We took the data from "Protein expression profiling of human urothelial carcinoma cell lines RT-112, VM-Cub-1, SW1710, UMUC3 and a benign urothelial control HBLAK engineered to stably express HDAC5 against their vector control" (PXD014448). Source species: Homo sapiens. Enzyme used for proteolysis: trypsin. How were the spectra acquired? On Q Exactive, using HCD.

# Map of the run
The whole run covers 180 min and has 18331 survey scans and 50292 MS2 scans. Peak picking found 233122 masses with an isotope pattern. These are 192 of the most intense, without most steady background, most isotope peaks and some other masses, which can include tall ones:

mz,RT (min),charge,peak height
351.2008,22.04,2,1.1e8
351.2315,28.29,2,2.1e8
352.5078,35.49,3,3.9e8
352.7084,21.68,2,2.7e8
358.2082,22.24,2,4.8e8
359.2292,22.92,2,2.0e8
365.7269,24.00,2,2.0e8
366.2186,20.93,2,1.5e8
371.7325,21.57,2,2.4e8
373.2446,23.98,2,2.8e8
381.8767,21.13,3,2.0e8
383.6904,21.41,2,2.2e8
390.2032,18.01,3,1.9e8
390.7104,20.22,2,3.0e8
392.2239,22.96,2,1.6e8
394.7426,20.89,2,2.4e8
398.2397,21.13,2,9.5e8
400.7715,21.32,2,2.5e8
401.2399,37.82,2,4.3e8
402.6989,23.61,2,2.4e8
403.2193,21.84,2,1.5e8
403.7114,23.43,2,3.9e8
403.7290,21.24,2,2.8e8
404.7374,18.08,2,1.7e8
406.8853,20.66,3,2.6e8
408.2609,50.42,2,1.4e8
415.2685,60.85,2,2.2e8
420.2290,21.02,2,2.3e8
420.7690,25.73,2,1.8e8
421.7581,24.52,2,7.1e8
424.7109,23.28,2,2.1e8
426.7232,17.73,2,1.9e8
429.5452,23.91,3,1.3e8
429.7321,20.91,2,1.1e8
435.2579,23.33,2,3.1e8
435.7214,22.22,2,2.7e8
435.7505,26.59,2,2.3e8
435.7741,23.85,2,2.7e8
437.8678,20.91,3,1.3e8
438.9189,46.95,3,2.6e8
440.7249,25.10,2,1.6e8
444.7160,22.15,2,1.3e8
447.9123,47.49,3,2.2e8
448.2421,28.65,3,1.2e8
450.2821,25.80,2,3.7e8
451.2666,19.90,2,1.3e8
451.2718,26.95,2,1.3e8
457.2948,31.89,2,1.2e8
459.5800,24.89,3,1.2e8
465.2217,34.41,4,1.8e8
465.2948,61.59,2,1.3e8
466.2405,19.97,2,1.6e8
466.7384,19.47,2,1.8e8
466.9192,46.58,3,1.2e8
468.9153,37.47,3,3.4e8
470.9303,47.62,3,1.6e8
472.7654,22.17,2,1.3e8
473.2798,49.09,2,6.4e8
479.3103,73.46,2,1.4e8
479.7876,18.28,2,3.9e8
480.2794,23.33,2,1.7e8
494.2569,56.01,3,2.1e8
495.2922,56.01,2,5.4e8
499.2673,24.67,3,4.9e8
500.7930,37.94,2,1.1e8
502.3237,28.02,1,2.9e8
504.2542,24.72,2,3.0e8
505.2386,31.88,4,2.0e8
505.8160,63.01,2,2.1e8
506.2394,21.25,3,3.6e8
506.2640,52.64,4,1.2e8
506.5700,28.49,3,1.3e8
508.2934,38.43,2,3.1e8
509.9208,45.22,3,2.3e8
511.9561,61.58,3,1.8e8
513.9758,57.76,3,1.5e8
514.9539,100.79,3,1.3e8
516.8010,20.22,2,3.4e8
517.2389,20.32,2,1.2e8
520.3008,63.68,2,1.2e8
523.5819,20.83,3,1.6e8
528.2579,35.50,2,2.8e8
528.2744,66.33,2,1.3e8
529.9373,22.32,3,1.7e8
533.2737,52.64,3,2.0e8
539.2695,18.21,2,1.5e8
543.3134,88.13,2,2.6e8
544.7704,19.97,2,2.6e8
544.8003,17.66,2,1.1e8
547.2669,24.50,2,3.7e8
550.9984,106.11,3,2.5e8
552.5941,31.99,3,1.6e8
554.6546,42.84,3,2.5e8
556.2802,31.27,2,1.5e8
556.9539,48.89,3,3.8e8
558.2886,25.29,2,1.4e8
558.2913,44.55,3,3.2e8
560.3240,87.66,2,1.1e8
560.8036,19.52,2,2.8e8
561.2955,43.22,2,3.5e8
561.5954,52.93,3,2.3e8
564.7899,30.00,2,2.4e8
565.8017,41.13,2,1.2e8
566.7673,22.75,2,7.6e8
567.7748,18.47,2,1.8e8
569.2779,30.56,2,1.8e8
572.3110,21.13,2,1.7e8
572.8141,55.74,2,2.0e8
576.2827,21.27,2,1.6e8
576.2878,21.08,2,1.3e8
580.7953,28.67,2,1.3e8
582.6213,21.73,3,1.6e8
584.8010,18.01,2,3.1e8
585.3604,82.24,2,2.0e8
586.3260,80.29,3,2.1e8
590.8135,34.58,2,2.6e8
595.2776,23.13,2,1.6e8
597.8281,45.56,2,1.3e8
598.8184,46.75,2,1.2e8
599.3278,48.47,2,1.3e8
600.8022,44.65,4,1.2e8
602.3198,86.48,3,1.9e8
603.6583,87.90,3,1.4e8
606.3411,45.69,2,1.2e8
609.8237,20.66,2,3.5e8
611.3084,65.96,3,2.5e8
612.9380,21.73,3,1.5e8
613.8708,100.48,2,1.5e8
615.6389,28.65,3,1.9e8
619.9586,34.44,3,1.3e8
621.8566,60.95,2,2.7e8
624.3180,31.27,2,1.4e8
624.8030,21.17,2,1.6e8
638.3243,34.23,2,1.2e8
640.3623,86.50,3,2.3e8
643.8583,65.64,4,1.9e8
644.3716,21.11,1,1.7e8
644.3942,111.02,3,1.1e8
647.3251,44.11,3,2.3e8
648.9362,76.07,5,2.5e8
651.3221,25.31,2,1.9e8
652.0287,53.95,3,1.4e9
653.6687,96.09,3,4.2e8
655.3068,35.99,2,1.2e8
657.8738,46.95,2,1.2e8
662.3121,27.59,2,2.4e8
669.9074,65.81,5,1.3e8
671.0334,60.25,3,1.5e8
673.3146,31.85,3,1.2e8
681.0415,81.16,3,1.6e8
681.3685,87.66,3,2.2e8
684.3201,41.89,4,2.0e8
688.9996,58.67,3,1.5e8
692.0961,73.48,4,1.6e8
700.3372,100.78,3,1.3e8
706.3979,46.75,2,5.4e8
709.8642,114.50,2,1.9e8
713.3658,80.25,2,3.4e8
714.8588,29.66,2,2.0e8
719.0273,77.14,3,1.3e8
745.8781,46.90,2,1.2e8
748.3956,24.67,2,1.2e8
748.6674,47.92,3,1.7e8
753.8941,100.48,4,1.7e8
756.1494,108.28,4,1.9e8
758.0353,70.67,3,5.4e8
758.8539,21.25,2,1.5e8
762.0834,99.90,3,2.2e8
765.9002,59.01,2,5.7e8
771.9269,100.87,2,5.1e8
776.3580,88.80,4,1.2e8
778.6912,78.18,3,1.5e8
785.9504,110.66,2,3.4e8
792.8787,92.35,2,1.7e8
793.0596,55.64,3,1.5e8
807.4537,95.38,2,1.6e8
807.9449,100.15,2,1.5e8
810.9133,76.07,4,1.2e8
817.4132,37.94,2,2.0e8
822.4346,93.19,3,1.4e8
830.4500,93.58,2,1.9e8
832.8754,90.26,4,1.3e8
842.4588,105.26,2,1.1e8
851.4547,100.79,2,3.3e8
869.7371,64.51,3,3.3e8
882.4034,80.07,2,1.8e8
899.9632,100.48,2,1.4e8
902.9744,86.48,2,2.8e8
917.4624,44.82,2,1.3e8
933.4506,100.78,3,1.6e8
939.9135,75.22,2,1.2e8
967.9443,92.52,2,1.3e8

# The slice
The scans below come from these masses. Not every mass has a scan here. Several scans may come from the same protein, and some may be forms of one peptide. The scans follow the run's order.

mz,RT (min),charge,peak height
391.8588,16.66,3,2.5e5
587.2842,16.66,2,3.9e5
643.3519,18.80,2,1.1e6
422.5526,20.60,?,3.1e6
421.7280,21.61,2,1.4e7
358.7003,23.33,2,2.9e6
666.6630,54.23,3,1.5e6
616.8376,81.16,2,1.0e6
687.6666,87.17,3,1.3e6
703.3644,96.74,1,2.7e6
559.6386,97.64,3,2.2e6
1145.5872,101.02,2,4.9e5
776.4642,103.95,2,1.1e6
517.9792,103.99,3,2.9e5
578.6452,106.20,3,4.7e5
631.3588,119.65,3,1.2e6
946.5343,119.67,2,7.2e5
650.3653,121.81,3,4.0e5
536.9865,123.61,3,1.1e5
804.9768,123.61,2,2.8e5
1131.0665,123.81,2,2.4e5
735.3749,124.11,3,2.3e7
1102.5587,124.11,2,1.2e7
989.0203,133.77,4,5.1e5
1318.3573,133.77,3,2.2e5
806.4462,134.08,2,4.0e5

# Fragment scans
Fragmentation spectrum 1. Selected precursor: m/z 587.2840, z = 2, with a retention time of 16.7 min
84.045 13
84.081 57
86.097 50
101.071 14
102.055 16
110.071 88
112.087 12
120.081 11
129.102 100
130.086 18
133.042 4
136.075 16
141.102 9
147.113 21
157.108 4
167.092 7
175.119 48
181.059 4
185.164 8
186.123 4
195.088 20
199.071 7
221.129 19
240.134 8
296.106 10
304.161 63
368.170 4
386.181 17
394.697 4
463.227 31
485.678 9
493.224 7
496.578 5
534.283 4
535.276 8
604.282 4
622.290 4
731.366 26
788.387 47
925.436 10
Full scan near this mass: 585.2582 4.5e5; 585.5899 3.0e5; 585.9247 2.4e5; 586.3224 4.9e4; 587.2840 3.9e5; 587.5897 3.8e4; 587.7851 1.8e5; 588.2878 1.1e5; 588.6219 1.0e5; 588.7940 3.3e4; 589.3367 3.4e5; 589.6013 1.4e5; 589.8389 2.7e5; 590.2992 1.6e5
Fragment annotation: 175.119 is y1 | 304.161 is y2 | 731.366 is y6 | 788.387 is y7 | 394.697 is y7(2+) | 463.227 is y8(2+) | 386.181 is b3 | 157.108 is y1-H2O | 368.170 is b3-H2O | 221.129 is a2 | 167.092 is HG-CO internal | 195.088 is HG internal | 84.045 is immonium E-H2O | 84.081 is immonium K-NH3 | 102.055 is immonium E | 110.071 is immonium H | 112.087 is immonium R-NH3 | 120.081 is immonium F
Peptide: TFHGPSKDER
Estimated confidence: confident, 99%
From: DNA excision repair protein ERCC-6-like (ERCC6L, Q2NKX8)

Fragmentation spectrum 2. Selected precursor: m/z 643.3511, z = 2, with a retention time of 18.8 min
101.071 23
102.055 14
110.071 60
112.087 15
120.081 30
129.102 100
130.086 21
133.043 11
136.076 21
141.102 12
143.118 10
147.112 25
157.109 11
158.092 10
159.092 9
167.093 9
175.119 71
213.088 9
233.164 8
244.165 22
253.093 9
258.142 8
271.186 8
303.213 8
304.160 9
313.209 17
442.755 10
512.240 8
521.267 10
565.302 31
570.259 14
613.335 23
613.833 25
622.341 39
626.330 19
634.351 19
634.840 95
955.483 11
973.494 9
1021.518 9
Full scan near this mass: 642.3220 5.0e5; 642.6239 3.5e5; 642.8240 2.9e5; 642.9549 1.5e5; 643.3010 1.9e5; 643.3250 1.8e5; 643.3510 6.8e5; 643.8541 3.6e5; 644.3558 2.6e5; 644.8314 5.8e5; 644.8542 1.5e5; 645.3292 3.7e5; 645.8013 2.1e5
Fragment annotation: 175.119 is y1 | 973.494 is y8 | 565.302 is y9(2+) | 313.209 is b2 | 157.109 is y1-H2O | 158.092 is y1-NH3 | 955.483 is y8-H2O | 634.351 is precursor-H2O(2+) | 634.840 is precursor-NH3(2+) | 101.071 is immonium Q | 102.055 is immonium E | 112.087 is immonium R-NH3
Peptide: RREEEGLQLR
Estimated confidence: possible, 45%
Other possibilities: RREEEGIQLR (possible, 45%)
These differ only by I and L, which have the same mass.
From: Importin subunit alpha-5 (KPNA1, P52294) (or a close relative)

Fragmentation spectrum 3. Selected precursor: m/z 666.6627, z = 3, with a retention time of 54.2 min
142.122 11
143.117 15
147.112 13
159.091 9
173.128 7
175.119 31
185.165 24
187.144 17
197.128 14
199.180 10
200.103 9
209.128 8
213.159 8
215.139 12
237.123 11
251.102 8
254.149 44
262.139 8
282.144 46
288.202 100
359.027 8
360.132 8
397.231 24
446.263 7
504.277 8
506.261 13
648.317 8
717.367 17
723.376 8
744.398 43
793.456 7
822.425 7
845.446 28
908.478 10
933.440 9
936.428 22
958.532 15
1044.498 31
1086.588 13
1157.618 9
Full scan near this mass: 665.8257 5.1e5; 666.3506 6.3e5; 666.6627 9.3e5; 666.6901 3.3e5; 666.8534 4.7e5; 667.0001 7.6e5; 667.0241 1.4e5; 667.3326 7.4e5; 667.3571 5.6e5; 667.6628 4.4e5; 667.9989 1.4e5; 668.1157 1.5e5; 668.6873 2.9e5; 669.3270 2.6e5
Fragment annotation: 175.119 is y1 | 744.398 is y6 | 845.446 is y7 | 958.532 is y8 | 1086.588 is y9 | 1157.618 is y10 | 215.139 is b2 | 197.128 is b2-H2O | 187.144 is a2 | 360.132 is C[Carbamidomethyl]AQ internal
Peptide: LTDFGFC[Carbamidomethyl]AQITPEQSKR
Estimated confidence: probable, 90%
From: Serine/threonine-protein kinase PAK 2 (PAK2, Q13177) (or a close relative)

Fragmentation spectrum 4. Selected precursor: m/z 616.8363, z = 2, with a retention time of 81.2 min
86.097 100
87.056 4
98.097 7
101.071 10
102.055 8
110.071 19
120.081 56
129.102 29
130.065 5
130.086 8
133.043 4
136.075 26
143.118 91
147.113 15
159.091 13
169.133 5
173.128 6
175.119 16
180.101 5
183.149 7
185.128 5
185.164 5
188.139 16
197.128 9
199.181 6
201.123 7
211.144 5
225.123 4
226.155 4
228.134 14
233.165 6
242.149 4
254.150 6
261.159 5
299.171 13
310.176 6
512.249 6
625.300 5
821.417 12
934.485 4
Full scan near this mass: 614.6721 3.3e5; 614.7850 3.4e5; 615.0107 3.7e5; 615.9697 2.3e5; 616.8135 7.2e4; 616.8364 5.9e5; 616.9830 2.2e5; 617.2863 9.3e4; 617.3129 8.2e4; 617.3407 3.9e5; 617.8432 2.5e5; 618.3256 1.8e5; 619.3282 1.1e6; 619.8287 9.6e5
Fragment annotation: 147.113 is y1 | 310.176 is y2 | 625.300 is y4 | 821.417 is y6 | 299.171 is b2 | 129.102 is y1-H2O | 130.086 is y1-NH3 | 143.118 is a1 | 169.133 is PV-CO internal | 183.149 is LP-CO internal | 197.128 is PV internal | 211.144 is LP internal | 242.149 is QL internal | 512.249 is PVWE internal | 86.097 is immonium L/I | 101.071 is immonium Q | 102.055 is immonium E | 136.075 is immonium Y | 159.091 is immonium W
Peptide: [Carbamidomethyl]-LQLPVWEYK
Estimated confidence: likely, 70%
From: ATP-dependent RNA helicase DHX15 (DHX15, O43143), if the peptide is right

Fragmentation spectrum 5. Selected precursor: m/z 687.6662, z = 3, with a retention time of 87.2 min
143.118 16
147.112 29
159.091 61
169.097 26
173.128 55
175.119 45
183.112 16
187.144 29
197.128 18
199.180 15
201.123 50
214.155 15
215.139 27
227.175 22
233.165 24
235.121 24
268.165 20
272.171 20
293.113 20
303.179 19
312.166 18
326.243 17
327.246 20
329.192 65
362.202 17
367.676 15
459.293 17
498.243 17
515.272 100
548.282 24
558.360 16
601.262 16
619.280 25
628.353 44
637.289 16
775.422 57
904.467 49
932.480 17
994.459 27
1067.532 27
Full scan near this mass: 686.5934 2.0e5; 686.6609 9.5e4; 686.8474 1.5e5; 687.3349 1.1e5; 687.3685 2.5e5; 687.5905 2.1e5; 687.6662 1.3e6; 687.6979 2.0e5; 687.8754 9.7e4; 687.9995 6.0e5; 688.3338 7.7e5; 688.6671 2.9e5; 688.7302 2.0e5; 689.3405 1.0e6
Fragment annotation: 175.119 is y1 | 272.171 is y2 | 329.192 is y3 | 515.272 is y4 | 628.353 is y5 | 775.422 is y6 | 904.467 is y7 | 1067.532 is y8 | 637.289 is b6 | 367.676 is b7(2+) | 994.459 is b9 | 312.166 is y3-NH3 | 498.243 is y4-NH3 | 619.280 is b6-H2O | 201.123 is a2 | 197.128 is VP internal | 235.121 is PH internal | 293.113 is YE internal | 159.091 is immonium W
Peptide: EVPHSSPPYYEFLWGPR
Estimated confidence: confident, 99%
From: Melanoma-associated antigen C2 (MAGEC2, Q9UBF1)

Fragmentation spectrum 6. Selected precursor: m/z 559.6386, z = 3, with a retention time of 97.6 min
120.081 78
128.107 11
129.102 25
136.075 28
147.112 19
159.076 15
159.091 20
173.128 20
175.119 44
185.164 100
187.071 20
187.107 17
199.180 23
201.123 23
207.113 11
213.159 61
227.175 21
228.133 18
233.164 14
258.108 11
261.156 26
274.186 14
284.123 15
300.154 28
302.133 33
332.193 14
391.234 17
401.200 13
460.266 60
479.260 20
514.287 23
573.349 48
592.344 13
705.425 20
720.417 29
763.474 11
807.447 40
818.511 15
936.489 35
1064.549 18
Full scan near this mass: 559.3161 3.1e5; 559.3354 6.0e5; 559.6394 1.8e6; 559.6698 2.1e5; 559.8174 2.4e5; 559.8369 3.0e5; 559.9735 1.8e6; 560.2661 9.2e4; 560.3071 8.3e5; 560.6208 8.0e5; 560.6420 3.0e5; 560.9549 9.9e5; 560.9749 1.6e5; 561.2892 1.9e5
Fragment annotation: 175.119 is y1 | 274.186 is y2 | 460.266 is y3 | 573.349 is y4 | 720.417 is y5 | 807.447 is y6 | 936.489 is y7 | 1064.549 is y8 | 213.159 is b2 | 514.287 is b5 | 185.164 is a2 | 187.107 is VS internal | 228.133 is VQ internal | 258.108 is QE internal | 284.123 is VSD-H2O internal | 302.133 is VSD internal | 401.200 is VSDV internal | 120.081 is immonium F | 159.091 is immonium W
Peptide: VIVSDVQESFIWVR
Estimated confidence: confident, 99%
From: Splicing factor 3B subunit 3 (SF3B3, Q15393)
Likely also present: DALLLIFANK (2+), giving 147.112 is y1 | 187.071 is b2 | 261.156 is y2 | 300.154 is b3 | 332.193 is y3 | 479.260 is y4 | 592.344 is y5 | 705.425 is y6 | 818.511 is y7

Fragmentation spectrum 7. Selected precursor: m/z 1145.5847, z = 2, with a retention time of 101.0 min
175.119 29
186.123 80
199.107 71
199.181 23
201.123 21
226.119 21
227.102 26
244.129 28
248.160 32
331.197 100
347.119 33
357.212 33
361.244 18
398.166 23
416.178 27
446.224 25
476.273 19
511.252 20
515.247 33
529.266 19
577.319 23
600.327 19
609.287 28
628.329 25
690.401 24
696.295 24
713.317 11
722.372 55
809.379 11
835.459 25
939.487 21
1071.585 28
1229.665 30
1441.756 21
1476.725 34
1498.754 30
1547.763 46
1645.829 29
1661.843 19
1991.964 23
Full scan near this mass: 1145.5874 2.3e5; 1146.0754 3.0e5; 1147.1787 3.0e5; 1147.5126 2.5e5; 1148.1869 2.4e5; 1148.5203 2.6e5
Fragment annotation: 248.160 is y2 | 361.244 is y3 | 476.273 is y4 | 577.319 is y5 | 690.401 is y6 | 1071.585 is y10 | 1229.665 is y12 | 1441.756 is y14 | 1498.754 is y15 | 1645.829 is y16 | 1991.964 is y18 | 186.123 is b1
Peptide: [Carbamidomethyl]-KIWC[Carbamidomethyl]FGPDGTGPNILTDITK
Estimated confidence: likely, 80%
Other possibilities: K[Carbamidomethyl]IWC[Carbamidomethyl]FGPDGTGPNILTDITK (unlikely, 10%)
The site of the modification is ambiguous.
From: Elongation factor 2 (EEF2, P13639)

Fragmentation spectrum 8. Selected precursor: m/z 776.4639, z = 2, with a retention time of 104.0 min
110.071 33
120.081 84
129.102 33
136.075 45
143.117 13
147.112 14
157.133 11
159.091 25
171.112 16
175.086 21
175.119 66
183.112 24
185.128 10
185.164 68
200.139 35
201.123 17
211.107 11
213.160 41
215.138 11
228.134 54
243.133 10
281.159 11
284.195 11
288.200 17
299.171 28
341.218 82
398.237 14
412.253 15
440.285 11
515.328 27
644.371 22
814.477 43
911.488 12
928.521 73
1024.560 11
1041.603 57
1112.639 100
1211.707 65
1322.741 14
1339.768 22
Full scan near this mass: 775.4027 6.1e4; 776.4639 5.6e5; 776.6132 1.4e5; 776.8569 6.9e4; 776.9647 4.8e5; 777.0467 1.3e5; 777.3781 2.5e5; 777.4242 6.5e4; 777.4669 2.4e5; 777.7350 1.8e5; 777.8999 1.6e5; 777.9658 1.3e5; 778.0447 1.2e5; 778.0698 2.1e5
Fragment annotation: 175.119 is y1 | 288.200 is y2 | 515.328 is y4 | 644.371 is y5 | 814.477 is y7 | 928.521 is y8 | 1041.603 is y9 | 1112.639 is y10 | 1211.707 is y11 | 1339.768 is y12 | 213.160 is b2 | 341.218 is b3 | 440.285 is b4 | 911.488 is y8-NH3 | 1322.741 is y12-NH3 | 185.164 is a2 | 143.117 is VA-CO internal | 157.133 is AL-CO internal | 171.112 is VA internal | 185.128 is AL internal | 200.139 is VQ-CO internal | 215.138 is LE-CO internal | 228.134 is VQ internal | 243.133 is LE internal | 284.195 is VAL internal | 299.171 is QVA internal | 398.237 is VQVA internal | 412.253 is QVAL internal
Peptide: IVQVALNGLENILR
Estimated confidence: confident, 99%
From: Importin subunit alpha-5 (KPNA1, P52294) (or a close relative)

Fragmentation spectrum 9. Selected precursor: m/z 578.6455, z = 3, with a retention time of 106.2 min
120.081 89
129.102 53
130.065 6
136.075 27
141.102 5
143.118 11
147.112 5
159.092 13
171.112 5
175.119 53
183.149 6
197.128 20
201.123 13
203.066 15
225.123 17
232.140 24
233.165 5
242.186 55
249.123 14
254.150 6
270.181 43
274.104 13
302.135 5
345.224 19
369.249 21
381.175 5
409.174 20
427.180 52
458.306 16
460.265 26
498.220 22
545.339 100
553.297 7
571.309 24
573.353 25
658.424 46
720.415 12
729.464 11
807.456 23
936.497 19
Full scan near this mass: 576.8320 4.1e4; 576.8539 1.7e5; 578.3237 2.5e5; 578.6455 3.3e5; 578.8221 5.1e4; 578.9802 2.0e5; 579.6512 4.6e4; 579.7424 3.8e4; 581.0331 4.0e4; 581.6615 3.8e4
Compared with scan 6, this peptide measures about 57.02 Da heavier. Recurring here: that scan's y1, y3, y4, y5, y6 and y7. Moved by the same mass: scan 6's b2 to 270.181, b5 to 571.309.
Fragment annotation: 175.119 is y1 | 460.265 is y3 | 573.353 is y4 | 720.415 is y5 | 807.456 is y6 | 936.497 is y7 | 270.181 is b2 | 369.249 is b3 | 571.309 is b5 | 553.297 is b5-H2O | 129.102 is a1 | 242.186 is a2 | 203.066 is SD internal | 302.135 is VSD internal | 120.081 is immonium F | 159.092 is immonium W
Peptide: [Carbamidomethyl]-VIVSDVQESFIWVR
Estimated confidence: likely, 70%
From: Splicing factor 3B subunit 3 (SF3B3, Q15393), if the peptide is right

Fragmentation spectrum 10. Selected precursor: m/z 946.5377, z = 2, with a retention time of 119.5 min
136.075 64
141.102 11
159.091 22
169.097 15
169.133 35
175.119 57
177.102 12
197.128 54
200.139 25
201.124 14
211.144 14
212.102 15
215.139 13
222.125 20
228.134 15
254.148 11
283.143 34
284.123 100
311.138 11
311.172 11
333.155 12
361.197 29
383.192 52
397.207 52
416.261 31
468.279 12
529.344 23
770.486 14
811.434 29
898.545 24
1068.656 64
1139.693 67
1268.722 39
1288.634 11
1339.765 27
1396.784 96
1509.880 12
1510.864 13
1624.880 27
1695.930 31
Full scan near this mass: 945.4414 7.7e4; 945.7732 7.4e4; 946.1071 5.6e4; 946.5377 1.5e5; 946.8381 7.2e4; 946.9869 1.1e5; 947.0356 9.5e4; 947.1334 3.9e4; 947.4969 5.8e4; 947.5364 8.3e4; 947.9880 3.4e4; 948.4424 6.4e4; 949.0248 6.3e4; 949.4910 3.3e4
Fragment annotation: 175.119 is y1 | 416.261 is y4 | 529.344 is y5 | 770.486 is y7 | 898.545 is y8 | 1068.656 is y10 | 1139.693 is y11 | 1268.722 is y12 | 1339.765 is y13 | 1396.784 is y14 | 1509.880 is y15 | 1624.880 is y16 | 1695.930 is y17 | 197.128 is b2 | 383.192 is b4 | 169.133 is a2 | 141.102 is PA-CO internal | 169.097 is PA internal | 284.123 is PAD internal | 397.207 is PADL internal
Peptide: VPADLGAEAGLQQLLGALR
Estimated confidence: confident, 99%
From: Sepiapterin reductase (SPR, P35270)

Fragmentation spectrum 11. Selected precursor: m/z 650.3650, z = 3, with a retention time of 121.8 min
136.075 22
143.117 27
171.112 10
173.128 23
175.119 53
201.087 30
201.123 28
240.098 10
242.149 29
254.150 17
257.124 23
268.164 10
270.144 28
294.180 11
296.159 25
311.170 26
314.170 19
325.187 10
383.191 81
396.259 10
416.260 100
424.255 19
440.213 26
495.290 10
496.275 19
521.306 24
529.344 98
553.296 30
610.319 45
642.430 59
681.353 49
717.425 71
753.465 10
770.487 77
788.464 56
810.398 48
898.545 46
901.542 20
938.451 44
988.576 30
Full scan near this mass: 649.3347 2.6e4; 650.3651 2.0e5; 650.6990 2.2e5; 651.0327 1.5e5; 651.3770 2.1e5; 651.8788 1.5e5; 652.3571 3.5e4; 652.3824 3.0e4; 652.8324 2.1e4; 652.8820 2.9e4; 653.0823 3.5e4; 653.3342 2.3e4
Compared with scan 10, the neutral mass is about 57.01 Da heavier. The peaks in common include scan 10's y1, y4, y5, y7 and y8. Shifted by that mass: that scan's b4 to 440.213.
Fragment annotation: 175.119 is y1 | 416.260 is y4 | 529.344 is y5 | 642.430 is y6 | 770.487 is y7 | 898.545 is y8 | 254.150 is b2 | 325.187 is b3 | 440.213 is b4 | 553.296 is b5 | 610.319 is b6 | 681.353 is b7 | 810.398 is b8 | 938.451 is b10 | 753.465 is y7-NH3 | 143.117 is LG-CO internal | 171.112 is LG internal | 201.087 is AE internal | 242.149 is LQ internal | 257.124 is QQ internal
Peptide: [Carbamidomethyl]-VPADLGAEAGLQQLLGALR
Estimated confidence: likely, 75%
From: Sepiapterin reductase (SPR, P35270), if the peptide is right

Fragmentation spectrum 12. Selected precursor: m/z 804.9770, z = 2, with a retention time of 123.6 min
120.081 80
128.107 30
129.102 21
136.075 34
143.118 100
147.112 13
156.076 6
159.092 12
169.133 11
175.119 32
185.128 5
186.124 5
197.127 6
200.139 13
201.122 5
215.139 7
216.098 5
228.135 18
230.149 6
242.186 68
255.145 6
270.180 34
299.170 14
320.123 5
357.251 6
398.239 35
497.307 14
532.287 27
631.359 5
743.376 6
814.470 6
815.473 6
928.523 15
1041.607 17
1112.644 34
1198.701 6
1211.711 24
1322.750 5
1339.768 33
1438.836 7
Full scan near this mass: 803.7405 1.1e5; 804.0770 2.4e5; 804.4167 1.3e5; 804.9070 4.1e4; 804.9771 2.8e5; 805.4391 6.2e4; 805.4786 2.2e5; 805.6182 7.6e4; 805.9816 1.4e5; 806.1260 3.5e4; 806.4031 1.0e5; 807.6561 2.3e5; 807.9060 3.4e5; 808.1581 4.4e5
Compared with scan 8, the neutral mass is about 57.03 Da heavier. The peaks in common include scan 8's y1, y7, y8, y9, y10, y11 and y12. Shifted by that mass: that scan's b2 to 270.180, b3 to 398.239, b4 to 497.307.
Fragment annotation: 175.119 is y1 | 814.470 is y7 | 928.523 is y8 | 1041.607 is y9 | 1112.644 is y10 | 1211.711 is y11 | 1339.768 is y12 | 1438.836 is y13 | 270.180 is b2 | 398.239 is b3 | 497.307 is b4 | 1322.750 is y12-NH3 | 143.118 is a1 | 242.186 is a2 | 185.128 is AL internal | 200.139 is VQ-CO internal | 228.135 is VQ internal | 299.170 is QVA internal | 815.473 is y7 13C
Peptide: [Carbamidomethyl]-IVQVALNGLENILR
Estimated confidence: probable, 85%
From: Importin subunit alpha-5 (KPNA1, P52294) (or a close relative)

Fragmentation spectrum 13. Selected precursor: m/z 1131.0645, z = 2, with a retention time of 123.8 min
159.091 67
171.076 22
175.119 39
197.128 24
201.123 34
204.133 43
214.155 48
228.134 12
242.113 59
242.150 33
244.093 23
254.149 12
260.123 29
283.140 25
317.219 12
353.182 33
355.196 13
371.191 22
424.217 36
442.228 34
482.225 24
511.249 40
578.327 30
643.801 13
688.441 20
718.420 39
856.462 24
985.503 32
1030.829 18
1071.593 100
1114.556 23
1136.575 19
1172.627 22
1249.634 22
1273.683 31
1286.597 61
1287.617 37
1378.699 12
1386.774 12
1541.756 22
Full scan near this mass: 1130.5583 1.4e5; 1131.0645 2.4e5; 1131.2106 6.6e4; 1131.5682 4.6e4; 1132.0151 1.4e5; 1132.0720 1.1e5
Fragment annotation: nothing assigned
Peptide: no peptide assigned

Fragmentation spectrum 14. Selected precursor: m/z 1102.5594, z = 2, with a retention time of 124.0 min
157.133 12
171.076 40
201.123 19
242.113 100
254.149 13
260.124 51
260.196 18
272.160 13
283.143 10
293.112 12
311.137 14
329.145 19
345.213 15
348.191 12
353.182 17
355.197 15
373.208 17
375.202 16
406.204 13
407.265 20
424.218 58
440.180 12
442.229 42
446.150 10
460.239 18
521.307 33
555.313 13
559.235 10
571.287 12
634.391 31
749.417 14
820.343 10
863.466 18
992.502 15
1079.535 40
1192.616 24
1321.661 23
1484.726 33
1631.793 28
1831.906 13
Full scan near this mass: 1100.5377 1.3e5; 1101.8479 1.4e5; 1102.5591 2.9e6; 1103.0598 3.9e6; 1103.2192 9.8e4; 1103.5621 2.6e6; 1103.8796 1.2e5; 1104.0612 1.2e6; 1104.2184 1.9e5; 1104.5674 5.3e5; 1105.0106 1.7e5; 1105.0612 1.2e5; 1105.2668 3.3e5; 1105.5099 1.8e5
Fragment annotation: 260.196 is y2 | 407.265 is y3 | 521.307 is y4 | 634.391 is y5 | 749.417 is y6 | 863.466 is y7 | 992.502 is y8 | 1079.535 is y9 | 1192.616 is y10 | 1321.661 is y11 | 1484.726 is y12 | 1631.793 is y13 | 1831.906 is y15 | 260.124 is b3 | 373.208 is b4 | 460.239 is b5 | 171.076 is b2-H2O | 242.113 is b3-H2O | 355.197 is b4-H2O | 442.229 is b5-H2O | 555.313 is b6-H2O | 345.213 is a4 | 201.123 is IS internal | 254.149 is AIS-H2O internal | 272.160 is AIS internal | 283.143 is FY-CO internal | 293.112 is YE internal | 311.137 is FY internal | 348.191 is SLF internal | 375.202 is LNF internal | 440.180 is FYE internal | 446.150 is SEND internal
Peptide: STAISLFYELSENDLNFIK
Estimated confidence: confident, 99%
From: Elongation factor 2 (EEF2, P13639)

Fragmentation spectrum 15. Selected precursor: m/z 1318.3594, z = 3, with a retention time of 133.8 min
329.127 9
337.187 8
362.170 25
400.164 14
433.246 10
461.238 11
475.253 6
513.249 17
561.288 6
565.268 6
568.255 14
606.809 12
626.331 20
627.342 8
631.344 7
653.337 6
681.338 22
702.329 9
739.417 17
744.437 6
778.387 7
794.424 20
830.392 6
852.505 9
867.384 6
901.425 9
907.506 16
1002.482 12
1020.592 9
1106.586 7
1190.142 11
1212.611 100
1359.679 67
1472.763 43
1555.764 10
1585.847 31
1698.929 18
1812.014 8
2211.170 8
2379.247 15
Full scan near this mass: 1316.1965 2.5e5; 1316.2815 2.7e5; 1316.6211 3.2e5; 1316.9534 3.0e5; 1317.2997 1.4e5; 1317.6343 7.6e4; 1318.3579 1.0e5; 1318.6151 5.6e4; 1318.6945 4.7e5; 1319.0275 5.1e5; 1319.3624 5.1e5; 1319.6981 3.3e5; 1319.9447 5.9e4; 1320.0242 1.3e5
Fragment annotation: 565.268 is y4 | 702.329 is y5 | 830.392 is y6 | 901.425 is y7 | 1002.482 is y8 | 1212.611 is y10 | 606.809 is y10(2+) | 1359.679 is y11 | 1472.763 is y12 | 1585.847 is y13 | 1698.929 is y14 | 1812.014 is y15 | 2211.170 is y19 | 2379.247 is y21 | 1190.142 is y21(2+) | 362.170 is b3 | 461.238 is b4 | 631.344 is b6 | 433.246 is a4 | 329.127 is PAC[Carbamidomethyl] internal | 337.187 is PAPA internal | 400.164 is APAC[Carbamidomethyl] internal | 513.249 is PAC[Carbamidomethyl]AL internal | 568.255 is PAPAC[Carbamidomethyl]A internal | 626.331 is PAC[Carbamidomethyl]ALL internal
Peptide: FVDVLGLEEESLGSVPAPAC[Carbamidomethyl]ALLLLFPLTAQHENFR
Estimated confidence: probable, 90%
From: Ubiquitin carboxyl-terminal hydrolase isozyme L1 (UCHL1, P09936)

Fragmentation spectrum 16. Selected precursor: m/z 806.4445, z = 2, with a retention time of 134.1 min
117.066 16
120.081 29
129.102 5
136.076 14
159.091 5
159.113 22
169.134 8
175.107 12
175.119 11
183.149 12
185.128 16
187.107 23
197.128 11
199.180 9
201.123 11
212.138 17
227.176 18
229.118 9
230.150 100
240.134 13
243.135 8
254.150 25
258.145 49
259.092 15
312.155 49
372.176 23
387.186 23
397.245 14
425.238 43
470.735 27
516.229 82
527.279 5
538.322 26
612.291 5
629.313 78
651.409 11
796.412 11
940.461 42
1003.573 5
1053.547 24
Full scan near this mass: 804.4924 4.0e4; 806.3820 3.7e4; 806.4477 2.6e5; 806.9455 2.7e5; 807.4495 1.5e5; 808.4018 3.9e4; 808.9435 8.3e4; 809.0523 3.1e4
Fragment annotation: 175.107 is y2 | 258.145 is b2 | 387.186 is b3 | 516.229 is b4 | 629.313 is b5 | 940.461 is b8 | 1053.547 is b9 | 240.134 is b2-H2O | 117.066 is a1 | 230.150 is a2 | 159.113 is SV-CO internal | 169.134 is PV-CO internal | 185.128 is LA internal | 187.107 is SV internal | 197.128 is PV internal | 199.180 is II-CO internal | 201.123 is DI-CO internal | 227.176 is II internal | 229.118 is DI internal | 243.135 is LE internal | 259.092 is EE internal | 312.155 is PVD internal | 372.176 is LEE internal | 425.238 is LPVD internal | 538.322 is PVDII internal | 651.409 is PVDIIL internal
Peptide: [Carbamidomethyl]-SLEELPVDIILASVG
Estimated confidence: likely, 75%
From: Coatomer subunit gamma-1 (COPG1, Q9Y678), if the peptide is right

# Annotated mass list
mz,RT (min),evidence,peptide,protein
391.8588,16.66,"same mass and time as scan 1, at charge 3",TFHGPSKDER,ERCC6L
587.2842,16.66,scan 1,TFHGPSKDER,ERCC6L
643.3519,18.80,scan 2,RREEEGLQLR (I or L uncertain),KPNA1 (or a close relative)
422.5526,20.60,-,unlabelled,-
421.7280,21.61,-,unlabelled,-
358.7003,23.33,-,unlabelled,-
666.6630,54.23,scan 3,LTDFGFC[Carbamidomethyl]AQITPEQSKR,PAK2 (or a close relative)
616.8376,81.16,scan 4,[Carbamidomethyl]-LQLPVWEYK (uncertain),"DHX15, if the peptide is right"
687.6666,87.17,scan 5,EVPHSSPPYYEFLWGPR,MAGEC2
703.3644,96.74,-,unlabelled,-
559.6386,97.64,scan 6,VIVSDVQESFIWVR,SF3B3
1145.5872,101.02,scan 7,[Carbamidomethyl]-KIWC[Carbamidomethyl]FGPDGTGPNILTDITK (site uncertain),EEF2
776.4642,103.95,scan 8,IVQVALNGLENILR,KPNA1 (or a close relative)
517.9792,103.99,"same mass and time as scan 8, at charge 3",IVQVALNGLENILR,KPNA1 (or a close relative)
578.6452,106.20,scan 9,[Carbamidomethyl]-VIVSDVQESFIWVR (uncertain),"SF3B3, if the peptide is right"
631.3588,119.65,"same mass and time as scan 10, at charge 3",VPADLGAEAGLQQLLGALR,SPR
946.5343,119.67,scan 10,VPADLGAEAGLQQLLGALR,SPR
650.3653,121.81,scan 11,[Carbamidomethyl]-VPADLGAEAGLQQLLGALR (uncertain),"SPR, if the peptide is right"
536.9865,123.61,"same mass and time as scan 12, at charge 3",[Carbamidomethyl]-IVQVALNGLENILR,KPNA1 (or a close relative)
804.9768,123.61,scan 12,[Carbamidomethyl]-IVQVALNGLENILR,KPNA1 (or a close relative)
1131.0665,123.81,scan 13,unlabelled,-
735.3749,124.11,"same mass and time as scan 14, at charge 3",STAISLFYELSENDLNFIK,EEF2
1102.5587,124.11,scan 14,STAISLFYELSENDLNFIK,EEF2
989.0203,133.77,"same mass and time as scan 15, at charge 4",FVDVLGLEEESLGSVPAPAC[Carbamidomethyl]ALLLLFPLTAQHENFR,UCHL1
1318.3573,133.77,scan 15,FVDVLGLEEESLGSVPAPAC[Carbamidomethyl]ALLLLFPLTAQHENFR,UCHL1
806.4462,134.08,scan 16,[Carbamidomethyl]-SLEELPVDIILASVG (uncertain),"COPG1, if the peptide is right"

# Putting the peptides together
- Scans 2, 8 and 12: 2 peptides of Importin subunit alpha-5 (KPNA1, P52294). These scans cover residues 27-36 and 439-452 of its 538 residues. Each could also come from a close relative.
- Scans 7 and 14: 2 peptides of Elongation factor 2 (EEF2, P13639). These scans cover residues 72-90 and 648-667 of its 858 residues.